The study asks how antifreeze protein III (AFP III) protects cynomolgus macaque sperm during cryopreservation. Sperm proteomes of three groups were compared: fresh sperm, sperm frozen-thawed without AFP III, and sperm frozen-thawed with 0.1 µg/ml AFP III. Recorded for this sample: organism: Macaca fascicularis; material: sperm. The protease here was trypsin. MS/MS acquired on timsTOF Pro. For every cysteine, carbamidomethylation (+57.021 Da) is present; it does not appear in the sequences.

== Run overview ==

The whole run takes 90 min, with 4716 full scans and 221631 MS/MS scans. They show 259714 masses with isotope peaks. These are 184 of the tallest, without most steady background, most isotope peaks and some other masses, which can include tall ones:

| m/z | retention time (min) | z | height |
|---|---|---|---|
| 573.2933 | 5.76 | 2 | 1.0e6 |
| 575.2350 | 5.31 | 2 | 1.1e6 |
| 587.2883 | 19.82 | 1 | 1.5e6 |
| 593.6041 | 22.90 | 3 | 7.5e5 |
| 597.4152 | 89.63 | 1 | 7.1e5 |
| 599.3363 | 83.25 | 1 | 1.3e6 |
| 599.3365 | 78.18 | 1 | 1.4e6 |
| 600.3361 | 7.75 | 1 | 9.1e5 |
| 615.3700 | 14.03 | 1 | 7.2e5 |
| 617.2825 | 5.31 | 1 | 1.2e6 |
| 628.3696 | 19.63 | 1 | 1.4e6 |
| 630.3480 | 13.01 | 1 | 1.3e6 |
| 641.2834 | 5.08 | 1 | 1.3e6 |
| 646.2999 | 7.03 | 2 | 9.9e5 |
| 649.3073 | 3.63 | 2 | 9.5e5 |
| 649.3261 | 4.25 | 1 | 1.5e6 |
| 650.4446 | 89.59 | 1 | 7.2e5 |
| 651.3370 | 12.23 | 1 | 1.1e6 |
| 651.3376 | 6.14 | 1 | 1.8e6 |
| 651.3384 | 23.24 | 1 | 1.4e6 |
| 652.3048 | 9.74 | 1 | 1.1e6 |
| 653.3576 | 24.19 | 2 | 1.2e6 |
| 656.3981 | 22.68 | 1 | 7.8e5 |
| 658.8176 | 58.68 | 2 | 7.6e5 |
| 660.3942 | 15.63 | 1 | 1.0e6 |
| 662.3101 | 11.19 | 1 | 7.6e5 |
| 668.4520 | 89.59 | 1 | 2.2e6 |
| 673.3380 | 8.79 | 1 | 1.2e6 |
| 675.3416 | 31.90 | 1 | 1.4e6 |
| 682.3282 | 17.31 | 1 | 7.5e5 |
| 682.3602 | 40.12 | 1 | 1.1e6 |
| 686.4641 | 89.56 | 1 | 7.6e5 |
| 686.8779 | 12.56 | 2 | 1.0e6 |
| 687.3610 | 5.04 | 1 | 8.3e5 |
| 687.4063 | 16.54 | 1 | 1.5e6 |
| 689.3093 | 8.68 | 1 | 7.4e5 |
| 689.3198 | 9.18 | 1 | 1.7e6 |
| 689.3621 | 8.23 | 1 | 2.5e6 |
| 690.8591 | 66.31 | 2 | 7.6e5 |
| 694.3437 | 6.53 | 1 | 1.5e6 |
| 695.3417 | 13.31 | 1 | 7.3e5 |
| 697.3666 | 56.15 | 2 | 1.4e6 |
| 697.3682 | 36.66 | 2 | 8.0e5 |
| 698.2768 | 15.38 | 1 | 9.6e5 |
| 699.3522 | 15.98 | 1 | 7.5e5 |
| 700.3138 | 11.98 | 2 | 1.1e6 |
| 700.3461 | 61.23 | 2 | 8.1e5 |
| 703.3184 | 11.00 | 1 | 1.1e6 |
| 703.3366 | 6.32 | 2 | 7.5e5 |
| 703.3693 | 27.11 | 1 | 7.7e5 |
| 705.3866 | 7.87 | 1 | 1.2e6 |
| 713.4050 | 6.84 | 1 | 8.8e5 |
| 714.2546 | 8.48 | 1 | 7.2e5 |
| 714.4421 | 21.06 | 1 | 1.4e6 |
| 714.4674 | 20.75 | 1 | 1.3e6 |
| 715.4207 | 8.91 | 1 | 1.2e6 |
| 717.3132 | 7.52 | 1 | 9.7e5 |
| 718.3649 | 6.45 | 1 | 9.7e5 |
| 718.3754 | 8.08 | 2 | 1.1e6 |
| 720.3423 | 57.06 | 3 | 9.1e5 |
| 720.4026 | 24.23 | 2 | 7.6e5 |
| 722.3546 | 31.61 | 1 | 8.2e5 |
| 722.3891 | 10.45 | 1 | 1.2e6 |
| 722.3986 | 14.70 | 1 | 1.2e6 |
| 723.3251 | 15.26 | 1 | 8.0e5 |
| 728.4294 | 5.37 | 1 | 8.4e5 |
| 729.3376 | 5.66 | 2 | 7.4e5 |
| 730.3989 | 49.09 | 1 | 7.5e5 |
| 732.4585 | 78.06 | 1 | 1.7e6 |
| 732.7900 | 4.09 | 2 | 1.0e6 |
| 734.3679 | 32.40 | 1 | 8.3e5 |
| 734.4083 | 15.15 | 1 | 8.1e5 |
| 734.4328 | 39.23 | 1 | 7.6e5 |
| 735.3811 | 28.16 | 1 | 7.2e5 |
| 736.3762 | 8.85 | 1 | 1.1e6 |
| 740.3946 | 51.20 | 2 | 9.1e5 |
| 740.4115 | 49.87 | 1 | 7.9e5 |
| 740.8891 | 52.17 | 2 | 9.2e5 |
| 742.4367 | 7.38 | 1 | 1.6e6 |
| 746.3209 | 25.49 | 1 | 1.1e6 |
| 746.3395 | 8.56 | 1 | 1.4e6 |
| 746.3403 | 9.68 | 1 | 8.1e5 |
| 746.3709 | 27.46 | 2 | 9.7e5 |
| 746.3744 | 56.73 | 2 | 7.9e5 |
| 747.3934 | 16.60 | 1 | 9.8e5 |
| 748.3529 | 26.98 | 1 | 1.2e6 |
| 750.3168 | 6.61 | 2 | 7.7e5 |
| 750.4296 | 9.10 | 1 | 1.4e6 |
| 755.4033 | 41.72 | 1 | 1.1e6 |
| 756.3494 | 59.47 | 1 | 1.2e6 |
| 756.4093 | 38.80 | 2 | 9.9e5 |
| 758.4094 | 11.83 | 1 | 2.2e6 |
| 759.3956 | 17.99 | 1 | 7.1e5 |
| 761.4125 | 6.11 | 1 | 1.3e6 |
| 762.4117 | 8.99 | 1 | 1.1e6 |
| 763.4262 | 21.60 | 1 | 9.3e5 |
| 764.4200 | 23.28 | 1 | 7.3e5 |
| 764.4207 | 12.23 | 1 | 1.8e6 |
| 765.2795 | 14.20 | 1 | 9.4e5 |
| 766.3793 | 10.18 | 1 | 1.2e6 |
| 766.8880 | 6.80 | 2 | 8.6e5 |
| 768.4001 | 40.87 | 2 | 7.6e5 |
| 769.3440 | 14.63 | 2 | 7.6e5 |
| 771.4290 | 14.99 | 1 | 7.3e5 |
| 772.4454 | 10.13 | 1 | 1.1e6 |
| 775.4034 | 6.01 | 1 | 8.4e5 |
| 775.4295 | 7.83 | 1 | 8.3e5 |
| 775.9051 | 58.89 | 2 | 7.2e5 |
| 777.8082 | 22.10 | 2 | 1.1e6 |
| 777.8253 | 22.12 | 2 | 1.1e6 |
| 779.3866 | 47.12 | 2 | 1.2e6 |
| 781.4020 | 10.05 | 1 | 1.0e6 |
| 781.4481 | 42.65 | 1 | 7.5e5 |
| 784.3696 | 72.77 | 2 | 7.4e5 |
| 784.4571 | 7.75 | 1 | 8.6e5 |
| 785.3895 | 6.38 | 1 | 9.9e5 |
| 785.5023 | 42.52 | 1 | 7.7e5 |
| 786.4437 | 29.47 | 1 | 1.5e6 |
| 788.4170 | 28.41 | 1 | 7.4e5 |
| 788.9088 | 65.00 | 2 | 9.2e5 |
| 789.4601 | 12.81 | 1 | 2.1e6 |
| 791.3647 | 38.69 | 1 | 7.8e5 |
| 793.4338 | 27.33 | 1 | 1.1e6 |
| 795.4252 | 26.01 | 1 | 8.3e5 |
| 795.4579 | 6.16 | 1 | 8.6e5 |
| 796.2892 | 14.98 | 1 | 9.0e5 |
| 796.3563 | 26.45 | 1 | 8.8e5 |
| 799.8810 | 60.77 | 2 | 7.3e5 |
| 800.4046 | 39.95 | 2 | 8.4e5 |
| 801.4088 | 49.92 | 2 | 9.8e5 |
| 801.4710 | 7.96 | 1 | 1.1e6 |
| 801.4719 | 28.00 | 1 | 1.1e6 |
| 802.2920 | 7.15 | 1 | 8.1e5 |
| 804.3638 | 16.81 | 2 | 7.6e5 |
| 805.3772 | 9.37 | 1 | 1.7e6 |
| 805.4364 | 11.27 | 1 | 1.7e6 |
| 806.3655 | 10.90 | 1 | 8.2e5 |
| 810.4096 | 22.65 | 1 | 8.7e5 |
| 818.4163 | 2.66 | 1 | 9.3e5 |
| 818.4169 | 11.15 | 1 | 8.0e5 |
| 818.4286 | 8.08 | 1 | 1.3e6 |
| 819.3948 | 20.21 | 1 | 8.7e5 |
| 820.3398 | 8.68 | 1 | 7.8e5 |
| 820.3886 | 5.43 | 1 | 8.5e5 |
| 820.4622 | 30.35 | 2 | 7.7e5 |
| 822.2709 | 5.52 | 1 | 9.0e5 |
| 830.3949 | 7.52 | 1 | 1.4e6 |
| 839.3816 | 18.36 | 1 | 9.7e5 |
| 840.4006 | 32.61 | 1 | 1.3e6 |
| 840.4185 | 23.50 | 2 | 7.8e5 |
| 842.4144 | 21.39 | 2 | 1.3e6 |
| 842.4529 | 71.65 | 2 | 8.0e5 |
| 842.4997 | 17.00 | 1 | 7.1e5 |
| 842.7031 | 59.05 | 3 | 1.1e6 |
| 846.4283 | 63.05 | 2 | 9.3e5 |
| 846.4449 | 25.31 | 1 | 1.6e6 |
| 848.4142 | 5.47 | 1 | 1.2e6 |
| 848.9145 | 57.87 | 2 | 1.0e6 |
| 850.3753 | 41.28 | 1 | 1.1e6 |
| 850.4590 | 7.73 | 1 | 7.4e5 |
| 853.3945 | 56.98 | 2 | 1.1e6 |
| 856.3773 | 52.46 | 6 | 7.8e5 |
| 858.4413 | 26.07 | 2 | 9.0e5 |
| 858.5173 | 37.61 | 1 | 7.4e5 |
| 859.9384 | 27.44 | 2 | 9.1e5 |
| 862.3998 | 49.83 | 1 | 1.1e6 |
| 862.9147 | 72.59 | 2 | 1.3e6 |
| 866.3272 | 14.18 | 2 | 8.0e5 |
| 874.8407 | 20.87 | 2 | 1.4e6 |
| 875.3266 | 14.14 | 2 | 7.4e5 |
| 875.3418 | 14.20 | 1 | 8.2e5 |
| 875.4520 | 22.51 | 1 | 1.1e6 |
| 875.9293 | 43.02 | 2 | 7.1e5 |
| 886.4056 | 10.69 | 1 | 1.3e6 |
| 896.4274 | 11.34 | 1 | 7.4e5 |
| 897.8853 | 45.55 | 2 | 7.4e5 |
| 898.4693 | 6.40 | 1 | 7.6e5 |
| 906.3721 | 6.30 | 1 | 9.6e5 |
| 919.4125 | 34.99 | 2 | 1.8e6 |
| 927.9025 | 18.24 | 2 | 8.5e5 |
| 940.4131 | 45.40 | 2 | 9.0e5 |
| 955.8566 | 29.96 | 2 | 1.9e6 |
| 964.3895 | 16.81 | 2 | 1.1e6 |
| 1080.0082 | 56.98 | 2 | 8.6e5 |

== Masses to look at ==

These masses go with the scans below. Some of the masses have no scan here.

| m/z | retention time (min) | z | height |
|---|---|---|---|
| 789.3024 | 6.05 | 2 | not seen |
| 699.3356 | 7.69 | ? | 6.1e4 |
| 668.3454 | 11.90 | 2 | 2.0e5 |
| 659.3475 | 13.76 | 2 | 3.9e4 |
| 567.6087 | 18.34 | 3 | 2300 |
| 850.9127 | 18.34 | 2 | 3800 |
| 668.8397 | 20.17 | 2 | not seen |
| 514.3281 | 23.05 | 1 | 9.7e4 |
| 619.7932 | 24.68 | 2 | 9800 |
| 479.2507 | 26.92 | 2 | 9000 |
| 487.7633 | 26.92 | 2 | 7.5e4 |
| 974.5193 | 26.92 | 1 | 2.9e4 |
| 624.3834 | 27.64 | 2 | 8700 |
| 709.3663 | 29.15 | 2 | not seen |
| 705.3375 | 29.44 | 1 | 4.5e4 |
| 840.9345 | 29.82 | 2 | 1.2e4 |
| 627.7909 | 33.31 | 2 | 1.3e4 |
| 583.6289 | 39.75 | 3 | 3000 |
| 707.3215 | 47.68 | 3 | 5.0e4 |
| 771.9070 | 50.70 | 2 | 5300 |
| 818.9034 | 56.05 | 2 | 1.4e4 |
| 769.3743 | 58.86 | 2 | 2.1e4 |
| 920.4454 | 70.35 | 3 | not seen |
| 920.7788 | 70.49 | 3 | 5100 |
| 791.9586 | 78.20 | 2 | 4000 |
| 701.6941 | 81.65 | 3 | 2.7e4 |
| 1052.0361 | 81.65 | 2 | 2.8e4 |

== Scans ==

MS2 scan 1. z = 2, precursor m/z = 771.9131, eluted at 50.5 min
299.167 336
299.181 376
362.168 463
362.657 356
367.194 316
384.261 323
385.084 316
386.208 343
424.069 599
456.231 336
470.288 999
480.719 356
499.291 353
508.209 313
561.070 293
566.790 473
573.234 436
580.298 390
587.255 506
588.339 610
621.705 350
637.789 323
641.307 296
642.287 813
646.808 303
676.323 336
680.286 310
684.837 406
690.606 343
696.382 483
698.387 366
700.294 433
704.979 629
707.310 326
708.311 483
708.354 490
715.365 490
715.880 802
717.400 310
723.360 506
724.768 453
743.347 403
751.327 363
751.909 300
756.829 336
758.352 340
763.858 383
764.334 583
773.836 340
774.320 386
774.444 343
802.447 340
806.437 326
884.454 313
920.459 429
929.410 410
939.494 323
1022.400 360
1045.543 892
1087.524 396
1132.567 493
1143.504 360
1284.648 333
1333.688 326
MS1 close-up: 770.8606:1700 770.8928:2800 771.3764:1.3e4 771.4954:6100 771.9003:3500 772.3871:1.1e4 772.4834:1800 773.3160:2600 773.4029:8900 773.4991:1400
First choice: LPSLSPTMQAGTIAR
Probability correct: 0.70
Runners-up: none found
Ion assignments:
499.29,y5-H2O
566.79,y11++
588.34,y6
696.38,b7
698.39,y7-H2O
715.37,y14++
1045.54,y10
1132.57,y11

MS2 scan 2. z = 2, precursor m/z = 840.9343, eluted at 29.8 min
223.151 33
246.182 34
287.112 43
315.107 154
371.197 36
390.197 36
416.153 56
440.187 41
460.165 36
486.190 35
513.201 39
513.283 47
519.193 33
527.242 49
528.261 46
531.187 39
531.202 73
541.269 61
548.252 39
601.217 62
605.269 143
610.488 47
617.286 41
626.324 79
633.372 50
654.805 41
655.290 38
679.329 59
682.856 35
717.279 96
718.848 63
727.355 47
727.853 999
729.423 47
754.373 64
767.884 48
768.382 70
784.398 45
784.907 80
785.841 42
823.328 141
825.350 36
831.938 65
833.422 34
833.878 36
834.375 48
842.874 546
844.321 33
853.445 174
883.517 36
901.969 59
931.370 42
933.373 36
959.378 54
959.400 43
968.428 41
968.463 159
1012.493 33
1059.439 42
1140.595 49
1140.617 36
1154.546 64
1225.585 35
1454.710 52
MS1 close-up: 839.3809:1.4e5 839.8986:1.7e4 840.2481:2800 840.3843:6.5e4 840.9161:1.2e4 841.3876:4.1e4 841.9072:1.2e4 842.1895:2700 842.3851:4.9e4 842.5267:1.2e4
First choice: LLPGCPCLHHHIVK
Probability correct: 0.99
Runners-up: none found
Ion assignments:
246.18,y2
315.11,int PGC
513.28,a5
531.20,int CPCL
541.27,b5
633.37,y5
679.33,y11++
727.85,y12++
767.88,b13++
768.38,b13++ 13C
784.40,y13++
831.94,precursor-H2O++
883.52,y7
1140.62,y9
1454.71,y12

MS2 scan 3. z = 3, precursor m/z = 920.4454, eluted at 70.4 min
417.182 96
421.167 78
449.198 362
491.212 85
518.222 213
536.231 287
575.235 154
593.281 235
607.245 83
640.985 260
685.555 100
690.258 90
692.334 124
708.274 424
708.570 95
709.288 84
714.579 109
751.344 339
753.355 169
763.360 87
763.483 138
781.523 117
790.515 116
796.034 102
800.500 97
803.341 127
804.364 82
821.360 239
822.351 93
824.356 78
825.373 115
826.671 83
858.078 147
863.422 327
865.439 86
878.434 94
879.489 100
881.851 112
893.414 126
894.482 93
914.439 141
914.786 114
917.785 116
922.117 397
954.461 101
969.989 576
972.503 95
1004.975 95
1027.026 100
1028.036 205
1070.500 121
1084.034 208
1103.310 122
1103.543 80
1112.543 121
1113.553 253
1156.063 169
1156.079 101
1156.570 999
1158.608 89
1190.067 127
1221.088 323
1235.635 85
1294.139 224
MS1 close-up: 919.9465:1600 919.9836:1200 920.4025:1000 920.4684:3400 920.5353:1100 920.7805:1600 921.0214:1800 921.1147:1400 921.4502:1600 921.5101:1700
First choice: TAFESGDLPQAASHLQELLASTESTR
Probability correct: 0.90
Runners-up: none found
Ion assignments:
421.17,int FESG
449.20,b4
518.22,b5-H2O
536.23,b5
575.24,b6-H2O
593.28,y5
690.26,b7-H2O
708.27,b7
751.34,y7
763.36,b15++
803.34,b8-H2O
821.36,b8
914.44,precursor-H2O+++
914.79,precursor-NH3+++
969.99,y18++
1004.98,b19++
1084.03,b21++
1103.54,y21-H2O++
1112.54,y21++
1156.08,y22++
1190.07,b23-H2O++
1294.14,y24++

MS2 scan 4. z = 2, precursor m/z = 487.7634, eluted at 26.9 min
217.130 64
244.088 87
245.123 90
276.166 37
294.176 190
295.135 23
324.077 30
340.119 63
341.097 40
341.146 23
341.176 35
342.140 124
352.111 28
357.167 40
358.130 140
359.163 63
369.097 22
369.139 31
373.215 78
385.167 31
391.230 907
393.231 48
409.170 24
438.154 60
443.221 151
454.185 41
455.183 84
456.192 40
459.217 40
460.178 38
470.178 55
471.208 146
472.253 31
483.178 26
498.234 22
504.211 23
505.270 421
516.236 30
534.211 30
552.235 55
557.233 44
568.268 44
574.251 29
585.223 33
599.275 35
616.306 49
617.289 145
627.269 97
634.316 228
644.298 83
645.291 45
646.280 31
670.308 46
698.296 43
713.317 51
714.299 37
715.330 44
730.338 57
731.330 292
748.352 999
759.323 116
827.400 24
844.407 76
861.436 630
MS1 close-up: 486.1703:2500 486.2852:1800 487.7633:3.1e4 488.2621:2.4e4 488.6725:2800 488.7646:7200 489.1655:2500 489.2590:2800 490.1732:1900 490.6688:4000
First choice: LLNENPFK
Probability correct: 0.99
Runners-up: none found
Ion assignments:
217.13,int PF-CO
244.09,int NE
245.12,int PF
276.17,y2-H2O
294.18,y2
340.12,int NEN-H2O
358.13,int NEN
391.23,y3
455.18,int NENP
505.27,y4
616.31,y5-H2O
617.29,y5-NH3
634.32,y5
730.34,y6-H2O
731.33,y6-NH3
748.35,y6
844.41,y7-NH3
861.44,y7

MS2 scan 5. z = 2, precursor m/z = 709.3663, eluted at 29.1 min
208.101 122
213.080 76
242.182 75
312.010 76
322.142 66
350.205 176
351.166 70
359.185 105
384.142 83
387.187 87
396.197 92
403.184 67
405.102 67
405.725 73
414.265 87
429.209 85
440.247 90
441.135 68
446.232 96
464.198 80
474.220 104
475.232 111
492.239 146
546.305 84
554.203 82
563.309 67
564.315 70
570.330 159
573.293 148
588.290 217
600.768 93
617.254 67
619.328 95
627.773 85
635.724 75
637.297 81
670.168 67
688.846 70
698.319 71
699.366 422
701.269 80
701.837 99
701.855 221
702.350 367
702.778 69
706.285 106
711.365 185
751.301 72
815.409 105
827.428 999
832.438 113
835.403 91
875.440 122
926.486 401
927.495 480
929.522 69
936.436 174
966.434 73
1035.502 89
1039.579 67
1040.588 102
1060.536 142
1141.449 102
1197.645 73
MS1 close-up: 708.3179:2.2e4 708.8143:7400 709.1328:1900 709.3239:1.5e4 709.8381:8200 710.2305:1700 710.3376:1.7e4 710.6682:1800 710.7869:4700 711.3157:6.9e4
First choice: GYGTLVQEGGAPIR
Probability correct: 0.90
Runners-up: none found
Ion assignments:
492.24,b5
570.33,y6
573.29,b6-H2O
699.37,y7
827.43,y8
1039.58,y10
1197.65,y12

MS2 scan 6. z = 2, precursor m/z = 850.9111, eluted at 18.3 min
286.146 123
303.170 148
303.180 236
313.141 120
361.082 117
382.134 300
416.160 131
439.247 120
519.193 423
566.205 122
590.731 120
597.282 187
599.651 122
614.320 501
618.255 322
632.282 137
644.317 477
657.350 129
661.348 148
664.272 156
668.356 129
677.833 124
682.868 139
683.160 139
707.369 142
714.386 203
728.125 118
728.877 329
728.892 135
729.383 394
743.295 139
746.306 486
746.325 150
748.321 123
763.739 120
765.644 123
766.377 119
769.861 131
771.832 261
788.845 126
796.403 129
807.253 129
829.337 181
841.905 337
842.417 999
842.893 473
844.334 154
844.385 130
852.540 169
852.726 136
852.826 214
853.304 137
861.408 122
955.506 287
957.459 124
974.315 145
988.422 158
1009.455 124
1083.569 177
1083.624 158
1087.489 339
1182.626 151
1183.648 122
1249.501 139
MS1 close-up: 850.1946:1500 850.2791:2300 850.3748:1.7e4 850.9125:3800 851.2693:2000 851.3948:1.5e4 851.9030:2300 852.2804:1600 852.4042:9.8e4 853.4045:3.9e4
First choice: EDHHVQLEVPVDQR
Probability correct: 0.98
Runners-up: none found
Ion assignments:
286.15,y2-NH3
303.18,y2
382.13,b3
519.19,b4
614.32,y5
618.26,b5
728.89,y12++
746.33,b6
841.91,precursor-H2O++
842.42,precursor-NH3++
955.51,y8
1083.57,y9
1087.49,b9
1182.63,y10

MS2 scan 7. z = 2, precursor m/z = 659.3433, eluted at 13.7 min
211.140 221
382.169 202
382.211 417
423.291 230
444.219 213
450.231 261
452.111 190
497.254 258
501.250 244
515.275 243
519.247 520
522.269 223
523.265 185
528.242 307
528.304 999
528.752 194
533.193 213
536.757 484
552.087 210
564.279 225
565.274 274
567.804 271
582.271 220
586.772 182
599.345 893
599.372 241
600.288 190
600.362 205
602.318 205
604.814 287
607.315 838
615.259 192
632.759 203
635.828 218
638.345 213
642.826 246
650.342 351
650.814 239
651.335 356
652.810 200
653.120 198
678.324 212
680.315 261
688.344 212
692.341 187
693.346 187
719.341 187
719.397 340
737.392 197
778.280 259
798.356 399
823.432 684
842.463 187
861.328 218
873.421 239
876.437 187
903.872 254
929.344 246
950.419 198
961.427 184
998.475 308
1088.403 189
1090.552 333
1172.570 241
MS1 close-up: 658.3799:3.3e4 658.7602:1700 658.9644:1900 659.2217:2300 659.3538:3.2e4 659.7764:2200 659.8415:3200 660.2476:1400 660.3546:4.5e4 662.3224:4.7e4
First choice: NLD(-18.01)GISHAPNAVK
Probability correct: 0.85
Runners-up: none found
Ion assignments:
382.17,b4
444.22,b9++
528.24,b11-NH3++
528.30,y5
536.76,b11++
564.28,b6-H2O
599.35,y6
602.32,y12++
650.34,precursor-H2O++
719.34,b7
823.43,y8
1090.55,y11

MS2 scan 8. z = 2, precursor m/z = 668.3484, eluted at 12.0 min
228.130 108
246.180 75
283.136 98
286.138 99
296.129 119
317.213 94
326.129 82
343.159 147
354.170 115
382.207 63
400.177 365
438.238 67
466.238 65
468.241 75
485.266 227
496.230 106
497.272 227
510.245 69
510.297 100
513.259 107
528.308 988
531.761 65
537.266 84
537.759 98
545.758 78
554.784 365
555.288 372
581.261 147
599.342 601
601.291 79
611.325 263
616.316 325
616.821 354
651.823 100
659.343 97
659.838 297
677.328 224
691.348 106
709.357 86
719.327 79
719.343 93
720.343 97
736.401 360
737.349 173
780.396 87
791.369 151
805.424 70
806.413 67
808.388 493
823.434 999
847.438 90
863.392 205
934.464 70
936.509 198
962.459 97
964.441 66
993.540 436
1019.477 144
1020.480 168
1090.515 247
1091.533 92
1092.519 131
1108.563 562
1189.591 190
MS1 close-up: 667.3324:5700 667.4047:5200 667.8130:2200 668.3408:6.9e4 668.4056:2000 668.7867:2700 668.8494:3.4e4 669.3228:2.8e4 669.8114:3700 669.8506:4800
Relative to scan 7, this peptide measures about 18.01 Da heavier. Shared peaks include that scan's y5, y6 and y8. Moved by the same mass, divided by the ion's charge: that scan's b4 to 400.18, b7 to 737.35, b11++ to 545.76, y11 to 1108.56, y12++ to 611.33.
First choice: NLDGISHAPNAVK
Probability correct: 0.99
Runners-up: none found
Ion assignments:
228.13,b2
246.18,y2
283.14,int APN
286.14,int LDG
296.13,int SHA
317.21,y3
326.13,b3-NH3
343.16,b3
354.17,int APNA
400.18,b4
485.27,a5
496.23,b5-NH3
497.27,y10++
510.25,b10++
513.26,b5
528.31,y5
545.76,b11++
554.78,y11++
555.29,y11++ 13C
599.34,y6
611.33,y12++
659.34,precursor-H2O++
659.84,precursor-NH3++
709.36,a7
719.34,b7-H2O
736.40,y7
737.35,b7
791.37,b8-NH3
805.42,y8-H2O
806.41,y8-NH3
808.39,b8
823.43,y8
936.51,y9
993.54,y10
1019.48,b10
1020.48,b10 13C
1090.52,b11
1091.53,y11-NH3
1108.56,y11
1189.59,b12

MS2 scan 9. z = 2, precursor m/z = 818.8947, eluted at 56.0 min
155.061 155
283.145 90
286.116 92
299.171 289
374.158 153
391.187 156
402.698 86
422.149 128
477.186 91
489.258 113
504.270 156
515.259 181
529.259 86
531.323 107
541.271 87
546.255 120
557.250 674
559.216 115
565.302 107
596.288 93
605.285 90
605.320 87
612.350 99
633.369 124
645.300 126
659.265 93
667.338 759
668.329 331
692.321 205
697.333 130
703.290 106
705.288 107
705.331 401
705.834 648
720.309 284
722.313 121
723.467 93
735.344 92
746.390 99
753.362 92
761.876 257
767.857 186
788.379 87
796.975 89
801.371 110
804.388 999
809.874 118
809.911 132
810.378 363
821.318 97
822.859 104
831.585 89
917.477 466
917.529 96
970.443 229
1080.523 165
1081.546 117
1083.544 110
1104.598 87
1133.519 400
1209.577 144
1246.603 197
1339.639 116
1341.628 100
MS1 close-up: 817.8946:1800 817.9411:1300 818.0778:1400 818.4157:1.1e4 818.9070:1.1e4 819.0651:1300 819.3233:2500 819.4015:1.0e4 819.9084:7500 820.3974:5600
First choice: NLAEEYLHYLSER
Probability correct: 0.99
Runners-up: none found
Ion assignments:
299.17,b3
374.16,y3-NH3
391.19,y3
402.70,y6++
422.15,int EEY
504.27,y4
529.26,a5
557.25,b5
596.29,y9-H2O++
605.29,y9++
667.34,y5
692.32,a6
703.29,b6-NH3
705.33,y11++
705.83,y11++ 13C
720.31,b6
753.36,y12-NH3++
761.88,y12++
804.39,y6
809.87,precursor-H2O++
810.38,precursor-NH3++
917.48,y7
970.44,b8
1080.52,y8
1133.52,b9
1209.58,y9
1246.60,b10

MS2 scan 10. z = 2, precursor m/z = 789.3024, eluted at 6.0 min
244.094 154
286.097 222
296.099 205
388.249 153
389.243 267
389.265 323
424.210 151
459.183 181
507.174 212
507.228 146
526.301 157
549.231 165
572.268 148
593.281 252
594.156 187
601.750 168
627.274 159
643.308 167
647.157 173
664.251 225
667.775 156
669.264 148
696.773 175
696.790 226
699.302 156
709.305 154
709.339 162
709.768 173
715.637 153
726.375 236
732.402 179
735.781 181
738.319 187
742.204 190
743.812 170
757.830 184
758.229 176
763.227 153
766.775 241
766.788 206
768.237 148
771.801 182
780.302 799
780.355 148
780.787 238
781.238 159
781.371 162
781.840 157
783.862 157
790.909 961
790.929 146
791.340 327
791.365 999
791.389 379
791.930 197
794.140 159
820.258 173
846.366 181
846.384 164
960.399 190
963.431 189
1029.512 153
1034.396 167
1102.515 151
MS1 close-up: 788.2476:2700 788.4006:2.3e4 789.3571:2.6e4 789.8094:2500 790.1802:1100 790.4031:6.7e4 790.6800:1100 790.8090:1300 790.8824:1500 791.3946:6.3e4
First choice: EGGNEMNCCHTLR
Probability correct: 0.40
Runners-up: none found
Ion assignments:
244.09,b3
389.24,y3
526.30,y4
601.75,y9-H2O++
667.78,y10++
780.30,precursor-H2O++
780.79,precursor-NH3++
846.37,y6
960.40,y7

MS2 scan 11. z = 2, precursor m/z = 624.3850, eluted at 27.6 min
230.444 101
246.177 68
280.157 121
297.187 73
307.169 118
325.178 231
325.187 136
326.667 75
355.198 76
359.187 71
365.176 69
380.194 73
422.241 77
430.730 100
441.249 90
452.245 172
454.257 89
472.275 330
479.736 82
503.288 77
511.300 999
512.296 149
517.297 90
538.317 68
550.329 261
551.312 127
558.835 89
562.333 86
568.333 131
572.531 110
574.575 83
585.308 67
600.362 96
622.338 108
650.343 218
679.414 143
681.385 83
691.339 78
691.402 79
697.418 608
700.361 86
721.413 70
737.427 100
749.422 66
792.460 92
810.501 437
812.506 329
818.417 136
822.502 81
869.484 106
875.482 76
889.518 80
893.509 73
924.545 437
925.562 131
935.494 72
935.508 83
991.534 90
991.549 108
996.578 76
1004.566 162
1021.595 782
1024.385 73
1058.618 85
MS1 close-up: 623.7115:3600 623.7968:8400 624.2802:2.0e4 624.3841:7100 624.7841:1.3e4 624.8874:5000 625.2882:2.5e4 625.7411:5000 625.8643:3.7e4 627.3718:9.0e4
First choice: IIPNLPKPEVK
Probability correct: 0.99
Runners-up: none found
Ion assignments:
246.18,y2
325.19,int IPN
452.25,int PKPE
454.26,y4-H2O
472.28,y4
511.30,y9++
550.33,int PNLPK
551.31,int PKPEV
558.84,y10-H2O++
600.36,y5
679.41,y6-H2O
697.42,y6
810.50,y7
924.55,y8
1004.57,y9-NH3
1021.60,y9

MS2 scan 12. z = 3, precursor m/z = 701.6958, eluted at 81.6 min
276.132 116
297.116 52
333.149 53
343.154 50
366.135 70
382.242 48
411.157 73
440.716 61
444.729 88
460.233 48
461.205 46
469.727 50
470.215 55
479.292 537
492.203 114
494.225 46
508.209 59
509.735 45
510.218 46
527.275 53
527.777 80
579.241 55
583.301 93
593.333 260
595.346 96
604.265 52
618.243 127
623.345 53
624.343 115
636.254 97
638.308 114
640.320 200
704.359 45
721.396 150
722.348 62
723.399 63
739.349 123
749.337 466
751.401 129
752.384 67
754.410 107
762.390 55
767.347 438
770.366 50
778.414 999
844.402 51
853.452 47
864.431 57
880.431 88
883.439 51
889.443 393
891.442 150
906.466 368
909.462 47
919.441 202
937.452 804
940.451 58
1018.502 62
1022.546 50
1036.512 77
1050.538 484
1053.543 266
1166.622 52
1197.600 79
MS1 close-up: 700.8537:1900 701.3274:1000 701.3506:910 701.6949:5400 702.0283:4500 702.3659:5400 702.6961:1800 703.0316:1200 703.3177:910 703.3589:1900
First choice: EPAPDSGLLGLFQGQNPLLH
Probability correct: 0.99
Runners-up: none found
Ion assignments:
276.13,int FQ
382.24,y3
479.29,y4
492.20,b5-H2O
510.22,b5
527.28,y9++
579.24,b6-H2O
583.30,int PDSGLL
593.33,y5
636.25,b7-H2O
704.36,y6-NH3
721.40,y6
749.34,b8-H2O
767.35,b8
778.41,y7
880.43,b9
889.44,y8-NH3
906.47,y8
909.46,a10
919.44,b10-H2O
937.45,b10
1022.55,a11
1036.51,y9-NH3
1050.54,b11
1053.54,y9
1166.62,y10
1197.60,b12

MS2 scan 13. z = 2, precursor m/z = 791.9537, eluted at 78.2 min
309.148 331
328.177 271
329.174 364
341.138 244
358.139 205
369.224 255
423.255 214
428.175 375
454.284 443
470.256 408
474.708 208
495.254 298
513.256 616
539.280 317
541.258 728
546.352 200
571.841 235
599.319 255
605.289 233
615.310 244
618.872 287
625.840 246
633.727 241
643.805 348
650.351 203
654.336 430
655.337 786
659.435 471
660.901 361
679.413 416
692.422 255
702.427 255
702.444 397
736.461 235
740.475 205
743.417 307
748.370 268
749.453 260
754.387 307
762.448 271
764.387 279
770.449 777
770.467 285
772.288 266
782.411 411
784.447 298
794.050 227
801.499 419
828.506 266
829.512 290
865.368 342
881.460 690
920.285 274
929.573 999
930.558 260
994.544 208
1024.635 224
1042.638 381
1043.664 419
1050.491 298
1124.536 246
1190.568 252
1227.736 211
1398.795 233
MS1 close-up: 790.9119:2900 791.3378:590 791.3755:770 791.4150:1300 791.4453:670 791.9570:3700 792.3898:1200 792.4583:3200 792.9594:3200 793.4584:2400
First choice: SPGADLLQVLTK(+43.01)AVK
Probability correct: 0.30
Runners-up: SPGADLLQVLTKAVK(+43.01) (0.05)
The doubt is over which residue is modified.
Ion assignments, assuming the first:
428.18,b5
470.26,int DLLQ
541.26,b6
654.34,b7
702.44,y6
764.39,b8-H2O
782.41,b8
801.50,y7
881.46,b9
929.57,y8
994.54,b10
1024.64,y9-H2O
1042.64,y9
1398.80,y13

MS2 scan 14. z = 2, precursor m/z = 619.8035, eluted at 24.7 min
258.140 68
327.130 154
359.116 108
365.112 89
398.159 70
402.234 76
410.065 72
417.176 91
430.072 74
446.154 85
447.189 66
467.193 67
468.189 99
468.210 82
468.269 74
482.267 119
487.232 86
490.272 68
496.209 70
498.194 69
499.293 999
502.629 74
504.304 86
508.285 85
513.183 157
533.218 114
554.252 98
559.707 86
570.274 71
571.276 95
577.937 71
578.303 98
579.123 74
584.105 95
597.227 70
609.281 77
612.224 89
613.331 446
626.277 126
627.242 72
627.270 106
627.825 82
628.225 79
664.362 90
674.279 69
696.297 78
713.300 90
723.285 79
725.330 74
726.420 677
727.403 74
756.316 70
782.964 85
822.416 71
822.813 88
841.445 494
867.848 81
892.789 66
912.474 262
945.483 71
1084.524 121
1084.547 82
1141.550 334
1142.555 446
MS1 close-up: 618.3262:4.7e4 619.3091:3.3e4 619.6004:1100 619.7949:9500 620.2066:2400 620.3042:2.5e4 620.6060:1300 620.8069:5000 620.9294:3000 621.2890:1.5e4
First choice: PGGDADLNPGIGR
Probability correct: 0.99
Runners-up: none found
Ion assignments:
327.13,b4
359.12,int GDAD
398.16,b5
482.27,y5-NH3
499.29,y5
513.18,b6
571.28,y12++
613.33,y6
626.28,b7
723.29,b8-NH3
726.42,y7
841.45,y8
912.47,y9
1084.55,y11
1141.55,y12
1142.56,y12 13C

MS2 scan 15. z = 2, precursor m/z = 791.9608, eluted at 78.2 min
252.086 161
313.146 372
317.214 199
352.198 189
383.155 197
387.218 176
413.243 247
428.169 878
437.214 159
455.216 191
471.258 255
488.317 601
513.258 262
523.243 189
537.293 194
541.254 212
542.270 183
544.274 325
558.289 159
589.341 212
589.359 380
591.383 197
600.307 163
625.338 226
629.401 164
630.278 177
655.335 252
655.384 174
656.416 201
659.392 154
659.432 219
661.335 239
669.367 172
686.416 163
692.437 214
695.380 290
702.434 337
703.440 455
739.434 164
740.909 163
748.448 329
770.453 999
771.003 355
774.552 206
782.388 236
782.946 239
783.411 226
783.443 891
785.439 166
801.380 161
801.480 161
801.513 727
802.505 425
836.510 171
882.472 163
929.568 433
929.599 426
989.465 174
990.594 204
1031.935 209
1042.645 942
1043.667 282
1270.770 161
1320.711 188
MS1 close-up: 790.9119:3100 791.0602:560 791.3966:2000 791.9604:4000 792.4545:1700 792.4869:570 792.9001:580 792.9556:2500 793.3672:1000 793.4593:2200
First choice: SPGADLLQVLTK(+43.01)AVK
Probability correct: 0.90
Runners-up: none found
Ion assignments:
313.15,b4
317.21,y3
428.17,b5
488.32,y4
513.26,a6
523.24,b6-H2O
541.25,b6
589.36,y5
625.34,b12-NH3++
669.37,b13++
702.43,y6
739.43,y14-H2O++
748.45,y14++
782.39,b8
782.95,precursor-H2O++
783.44,precursor-NH3++
801.51,y7
929.57,y8
1042.65,y9
1270.77,y11
1320.71,b13-NH3

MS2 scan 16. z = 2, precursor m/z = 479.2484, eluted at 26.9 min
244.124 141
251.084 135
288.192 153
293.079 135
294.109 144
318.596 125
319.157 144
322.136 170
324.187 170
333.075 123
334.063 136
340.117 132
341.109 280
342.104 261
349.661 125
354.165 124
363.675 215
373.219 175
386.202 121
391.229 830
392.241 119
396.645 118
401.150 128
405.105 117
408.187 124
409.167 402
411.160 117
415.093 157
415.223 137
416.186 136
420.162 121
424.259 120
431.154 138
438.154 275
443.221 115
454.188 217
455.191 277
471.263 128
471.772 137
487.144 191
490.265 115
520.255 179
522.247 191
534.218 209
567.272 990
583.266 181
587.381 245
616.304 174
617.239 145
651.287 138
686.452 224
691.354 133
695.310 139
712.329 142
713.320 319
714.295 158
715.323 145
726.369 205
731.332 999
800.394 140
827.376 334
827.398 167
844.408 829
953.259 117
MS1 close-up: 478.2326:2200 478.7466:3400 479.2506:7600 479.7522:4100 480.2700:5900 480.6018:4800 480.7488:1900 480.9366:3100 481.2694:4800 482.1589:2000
First choice: LLN(-17.03)ENPFK
Probability correct: 0.40
Runners-up: LLNEN(-17.03)PFK (0.05)
The doubt is over which residue is modified.
Ion assignments, assuming the first:
324.19,b3
373.22,y3-H2O
391.23,y3
438.15,int N(-17.03)ENP
454.19,int LN(-17.03)EN
567.27,b5
616.30,y5-H2O
713.32,y6-H2O
714.30,y6-NH3
731.33,y6
827.40,y7-NH3
844.41,y7

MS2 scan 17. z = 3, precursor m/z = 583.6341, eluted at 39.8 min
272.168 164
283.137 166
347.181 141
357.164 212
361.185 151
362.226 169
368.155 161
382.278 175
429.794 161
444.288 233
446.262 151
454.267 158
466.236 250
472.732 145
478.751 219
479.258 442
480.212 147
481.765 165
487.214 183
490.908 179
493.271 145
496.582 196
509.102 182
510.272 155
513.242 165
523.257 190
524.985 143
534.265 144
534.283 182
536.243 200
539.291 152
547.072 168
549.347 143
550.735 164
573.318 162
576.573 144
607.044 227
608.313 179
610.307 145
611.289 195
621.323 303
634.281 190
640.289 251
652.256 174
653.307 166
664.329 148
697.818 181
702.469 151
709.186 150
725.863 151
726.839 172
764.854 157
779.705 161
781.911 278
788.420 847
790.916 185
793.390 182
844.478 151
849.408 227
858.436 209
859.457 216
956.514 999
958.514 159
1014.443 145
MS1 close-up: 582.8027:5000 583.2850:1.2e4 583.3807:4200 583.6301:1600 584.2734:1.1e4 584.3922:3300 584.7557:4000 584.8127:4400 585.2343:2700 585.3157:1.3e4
First choice: WIEIHNPATNEVIGR
Probability correct: 0.90
Runners-up: none found
Ion assignments:
283.14,int NPA
444.29,y4
472.73,b8-NH3++
478.75,y9++
493.27,int IEIH
523.26,b9-NH3++
653.31,b11++
781.91,y14++
788.42,y7
793.39,b6
859.46,y8
956.51,y9

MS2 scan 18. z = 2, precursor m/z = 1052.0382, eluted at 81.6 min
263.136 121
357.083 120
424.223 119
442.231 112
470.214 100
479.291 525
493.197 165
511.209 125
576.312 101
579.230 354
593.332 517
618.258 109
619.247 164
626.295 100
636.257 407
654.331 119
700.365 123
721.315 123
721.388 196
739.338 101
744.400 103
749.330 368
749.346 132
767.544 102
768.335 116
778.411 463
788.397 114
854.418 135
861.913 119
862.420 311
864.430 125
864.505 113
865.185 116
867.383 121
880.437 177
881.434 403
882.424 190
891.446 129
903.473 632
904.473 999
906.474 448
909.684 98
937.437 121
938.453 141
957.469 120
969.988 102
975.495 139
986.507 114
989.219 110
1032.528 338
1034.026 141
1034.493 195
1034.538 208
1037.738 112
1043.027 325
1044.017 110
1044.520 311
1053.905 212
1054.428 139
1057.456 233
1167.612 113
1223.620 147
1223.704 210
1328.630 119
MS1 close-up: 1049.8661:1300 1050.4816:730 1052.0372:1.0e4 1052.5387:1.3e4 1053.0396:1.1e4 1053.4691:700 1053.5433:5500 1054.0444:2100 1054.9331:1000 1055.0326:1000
The same neutral mass as scan 12, in a different charge state and at about the same time. Recurring here: scan 12's b9, b10, y4, y5, y6, y7 and y8.
First choice: EPAPDSGLLGLFQGQNPLLH
Probability correct: 0.90
Runners-up: none found
Ion assignments:
479.29,y4
576.31,y5-NH3
579.23,b6-H2O
593.33,y5
636.26,b7-H2O
721.39,y6
749.35,b8-H2O
778.41,y7
862.42,b9-H2O
880.44,b9
903.47,y17++
906.47,y8
937.44,b10
1032.53,b11-H2O
1043.03,precursor-H2O++
1223.62,y11

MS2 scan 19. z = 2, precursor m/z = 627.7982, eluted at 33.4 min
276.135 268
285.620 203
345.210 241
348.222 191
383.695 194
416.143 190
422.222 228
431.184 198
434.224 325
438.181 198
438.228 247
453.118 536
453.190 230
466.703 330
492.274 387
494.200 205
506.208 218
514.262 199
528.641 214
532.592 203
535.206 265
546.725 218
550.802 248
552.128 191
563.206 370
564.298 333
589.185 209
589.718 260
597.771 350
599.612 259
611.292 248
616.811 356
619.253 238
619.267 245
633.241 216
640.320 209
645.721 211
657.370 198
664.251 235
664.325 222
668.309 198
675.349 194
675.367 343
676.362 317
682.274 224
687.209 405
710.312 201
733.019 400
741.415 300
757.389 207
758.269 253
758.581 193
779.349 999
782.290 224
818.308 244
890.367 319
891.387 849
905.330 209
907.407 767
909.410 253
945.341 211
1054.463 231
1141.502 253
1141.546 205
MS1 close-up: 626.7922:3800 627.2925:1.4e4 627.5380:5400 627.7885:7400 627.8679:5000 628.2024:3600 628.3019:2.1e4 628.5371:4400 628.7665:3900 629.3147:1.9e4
First choice: LSFQDGDFPTK
Probability correct: 0.99
Runners-up: none found
Ion assignments:
345.21,y3
492.27,y4
664.33,y6
779.35,y7
907.41,y8
1141.50,y10

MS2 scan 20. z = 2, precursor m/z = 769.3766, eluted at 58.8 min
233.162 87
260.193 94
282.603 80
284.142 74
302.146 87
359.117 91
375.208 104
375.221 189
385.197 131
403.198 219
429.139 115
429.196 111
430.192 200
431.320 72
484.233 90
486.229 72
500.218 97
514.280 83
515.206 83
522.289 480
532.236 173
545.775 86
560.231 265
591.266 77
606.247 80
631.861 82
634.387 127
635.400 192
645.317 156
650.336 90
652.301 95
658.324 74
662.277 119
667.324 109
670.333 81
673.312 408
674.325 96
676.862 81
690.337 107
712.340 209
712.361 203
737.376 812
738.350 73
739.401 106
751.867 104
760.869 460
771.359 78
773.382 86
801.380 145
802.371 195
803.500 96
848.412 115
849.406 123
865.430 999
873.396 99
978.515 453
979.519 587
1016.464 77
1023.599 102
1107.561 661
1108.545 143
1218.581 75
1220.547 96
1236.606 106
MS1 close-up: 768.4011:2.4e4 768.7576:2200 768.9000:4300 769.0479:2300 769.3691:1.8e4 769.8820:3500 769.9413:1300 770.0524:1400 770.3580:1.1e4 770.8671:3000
First choice: MGLEELQSQFDLK
Probability correct: 0.99
Runners-up: none found
Ion assignments:
260.19,y2
284.14,b3-H2O
302.15,b3
375.22,y3
429.20,int GLEE
522.29,y4
532.24,a5
545.78,y9-NH3++
560.23,b5
650.34,y5
673.31,b6
737.38,y6
760.87,precursor-NH3++
773.38,a7
801.38,b7
848.41,y7-NH3
865.43,y7
978.52,y8
1016.46,b9
1107.56,y9
1218.58,y10-H2O
1236.61,y10

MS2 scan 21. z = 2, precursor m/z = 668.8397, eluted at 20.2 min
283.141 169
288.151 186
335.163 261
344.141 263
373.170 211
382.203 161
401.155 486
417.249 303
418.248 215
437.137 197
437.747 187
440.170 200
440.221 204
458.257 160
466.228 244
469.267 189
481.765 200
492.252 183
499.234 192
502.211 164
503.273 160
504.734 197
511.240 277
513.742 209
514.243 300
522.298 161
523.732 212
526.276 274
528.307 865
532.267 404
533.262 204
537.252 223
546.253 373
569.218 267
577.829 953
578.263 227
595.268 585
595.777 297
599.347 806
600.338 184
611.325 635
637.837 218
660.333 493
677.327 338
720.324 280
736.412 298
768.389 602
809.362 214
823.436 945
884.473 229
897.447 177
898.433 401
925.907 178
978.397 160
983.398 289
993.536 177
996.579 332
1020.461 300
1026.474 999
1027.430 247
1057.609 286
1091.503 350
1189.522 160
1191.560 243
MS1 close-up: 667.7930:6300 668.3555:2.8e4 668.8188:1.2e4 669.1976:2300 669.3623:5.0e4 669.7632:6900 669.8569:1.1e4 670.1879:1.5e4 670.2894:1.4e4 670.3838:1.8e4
Against scan 8, the neutral mass is about 0.98 Da heavier. Shared peaks include that scan's y5, y6, y8, y10 and y12++. Moved by the same mass: that scan's b3 to 344.14, b5 to 514.24, b8 to 809.36, b10 to 1020.46, b11 to 1091.50.
First choice: N(+0.98)LDGISHAPNAVK
Probability correct: 0.99
Runners-up: none found
Ion assignments:
344.14,b3
373.17,int DGIS
382.20,int PNAV
514.24,b5
528.31,y5
537.25,b11-H2O++
546.25,b11++
599.35,y6
611.33,y12++
720.32,b7-H2O
809.36,b8
823.44,y8
993.54,y10
1020.46,b10
1091.50,b11

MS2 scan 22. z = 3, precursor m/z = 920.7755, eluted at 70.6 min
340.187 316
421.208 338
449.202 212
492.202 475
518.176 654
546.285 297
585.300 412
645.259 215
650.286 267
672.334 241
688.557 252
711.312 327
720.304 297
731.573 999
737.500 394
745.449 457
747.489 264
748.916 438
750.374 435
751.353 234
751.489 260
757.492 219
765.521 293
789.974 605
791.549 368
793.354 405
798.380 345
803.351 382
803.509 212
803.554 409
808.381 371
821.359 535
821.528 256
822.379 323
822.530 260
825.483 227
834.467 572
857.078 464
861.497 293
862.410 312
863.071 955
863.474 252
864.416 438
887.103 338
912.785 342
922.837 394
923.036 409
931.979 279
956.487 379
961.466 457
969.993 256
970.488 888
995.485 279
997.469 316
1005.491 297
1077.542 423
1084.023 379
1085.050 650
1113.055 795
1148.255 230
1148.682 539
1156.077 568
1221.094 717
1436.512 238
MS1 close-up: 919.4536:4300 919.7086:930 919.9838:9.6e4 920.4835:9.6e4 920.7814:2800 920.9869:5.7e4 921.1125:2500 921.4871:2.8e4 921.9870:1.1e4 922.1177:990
First choice: TAFESGDLPQAASHLQ(+0.98)ELLASTESTR
Probability correct: 0.35
Runners-up: TAFESGDLPQ(+0.98)AASHLQELLASTESTR (0.15)
The doubt is over which residue is modified.
Ion assignments, assuming the first:
421.21,a4
449.20,b4
751.35,y7
803.35,b8-H2O
821.36,b8
887.10,y25+++
970.49,y18++
1005.49,b19++
1113.06,y21++
1221.09,y23++

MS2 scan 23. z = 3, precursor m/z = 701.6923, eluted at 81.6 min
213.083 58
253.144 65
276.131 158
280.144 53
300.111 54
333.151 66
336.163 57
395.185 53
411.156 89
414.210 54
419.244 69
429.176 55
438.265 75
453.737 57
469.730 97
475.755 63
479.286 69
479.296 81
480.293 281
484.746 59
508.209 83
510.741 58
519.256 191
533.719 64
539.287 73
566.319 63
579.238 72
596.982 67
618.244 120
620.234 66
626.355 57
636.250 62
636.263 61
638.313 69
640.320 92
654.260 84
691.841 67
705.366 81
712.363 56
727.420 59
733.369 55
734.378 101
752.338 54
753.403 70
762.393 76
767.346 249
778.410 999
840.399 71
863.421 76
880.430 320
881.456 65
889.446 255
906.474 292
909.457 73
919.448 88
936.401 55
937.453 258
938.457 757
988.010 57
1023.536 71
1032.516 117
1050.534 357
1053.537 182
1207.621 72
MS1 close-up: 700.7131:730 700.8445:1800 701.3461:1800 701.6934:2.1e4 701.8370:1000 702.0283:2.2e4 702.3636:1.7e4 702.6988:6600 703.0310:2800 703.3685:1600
The same neutral mass as scan 18, at another charge and at about the same time. The peaks in common include that scan's b9, b10, y4, y7 and y8.
First choice: EPAPDSGLLGLFQGQNPLLH
Probability correct: 0.90
Runners-up: none found
Ion assignments:
213.08,int PD
276.13,int FQ
333.15,int FQG
395.19,b4
438.27,int NPLL
453.74,y8++
479.30,y4
579.24,b6-H2O
636.26,b7-H2O
654.26,b7
767.35,b8
778.41,y7
880.43,b9
889.45,y8-NH3
906.47,y8
909.46,a10
919.45,b10-H2O
937.45,b10
1032.52,b11-H2O
1050.53,b11
1053.54,y9

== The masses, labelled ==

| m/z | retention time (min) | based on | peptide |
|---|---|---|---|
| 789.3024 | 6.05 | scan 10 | EGGNEMNCCHTLR (only a guess) |
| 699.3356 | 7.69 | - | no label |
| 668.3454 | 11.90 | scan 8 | NLDGISHAPNAVK |
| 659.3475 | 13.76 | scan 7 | NLD(-18.01)GISHAPNAVK |
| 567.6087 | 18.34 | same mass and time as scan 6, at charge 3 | EDHHVQLEVPVDQR |
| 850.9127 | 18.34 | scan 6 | EDHHVQLEVPVDQR |
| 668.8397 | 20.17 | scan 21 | N(+0.98)LDGISHAPNAVK |
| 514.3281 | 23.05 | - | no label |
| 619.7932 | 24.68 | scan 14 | PGGDADLNPGIGR |
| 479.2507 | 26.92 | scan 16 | LLN(-17.03)ENPFK (only a guess) |
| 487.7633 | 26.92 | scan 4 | LLNENPFK |
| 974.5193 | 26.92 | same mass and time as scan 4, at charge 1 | LLNENPFK |
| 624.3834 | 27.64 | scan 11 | IIPNLPKPEVK |
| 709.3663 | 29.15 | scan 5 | GYGTLVQEGGAPIR |
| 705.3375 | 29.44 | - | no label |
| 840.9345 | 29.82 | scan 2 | LLPGCPCLHHHIVK |
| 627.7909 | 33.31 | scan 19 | LSFQDGDFPTK |
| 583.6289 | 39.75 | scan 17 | WIEIHNPATNEVIGR |
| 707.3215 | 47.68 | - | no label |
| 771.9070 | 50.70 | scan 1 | LPSLSPTMQAGTIAR (uncertain) |
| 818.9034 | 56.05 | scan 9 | NLAEEYLHYLSER |
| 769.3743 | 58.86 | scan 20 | MGLEELQSQFDLK |
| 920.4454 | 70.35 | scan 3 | TAFESGDLPQAASHLQELLASTESTR |
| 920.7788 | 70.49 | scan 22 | TAFESGDLPQAASHLQ(+0.98)ELLASTESTR (only a guess) |
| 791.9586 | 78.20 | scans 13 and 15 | SPGADLLQVLTK(+43.01)AVK |
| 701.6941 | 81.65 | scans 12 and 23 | EPAPDSGLLGLFQGQNPLLH |
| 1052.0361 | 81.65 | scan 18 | EPAPDSGLLGLFQGQNPLLH |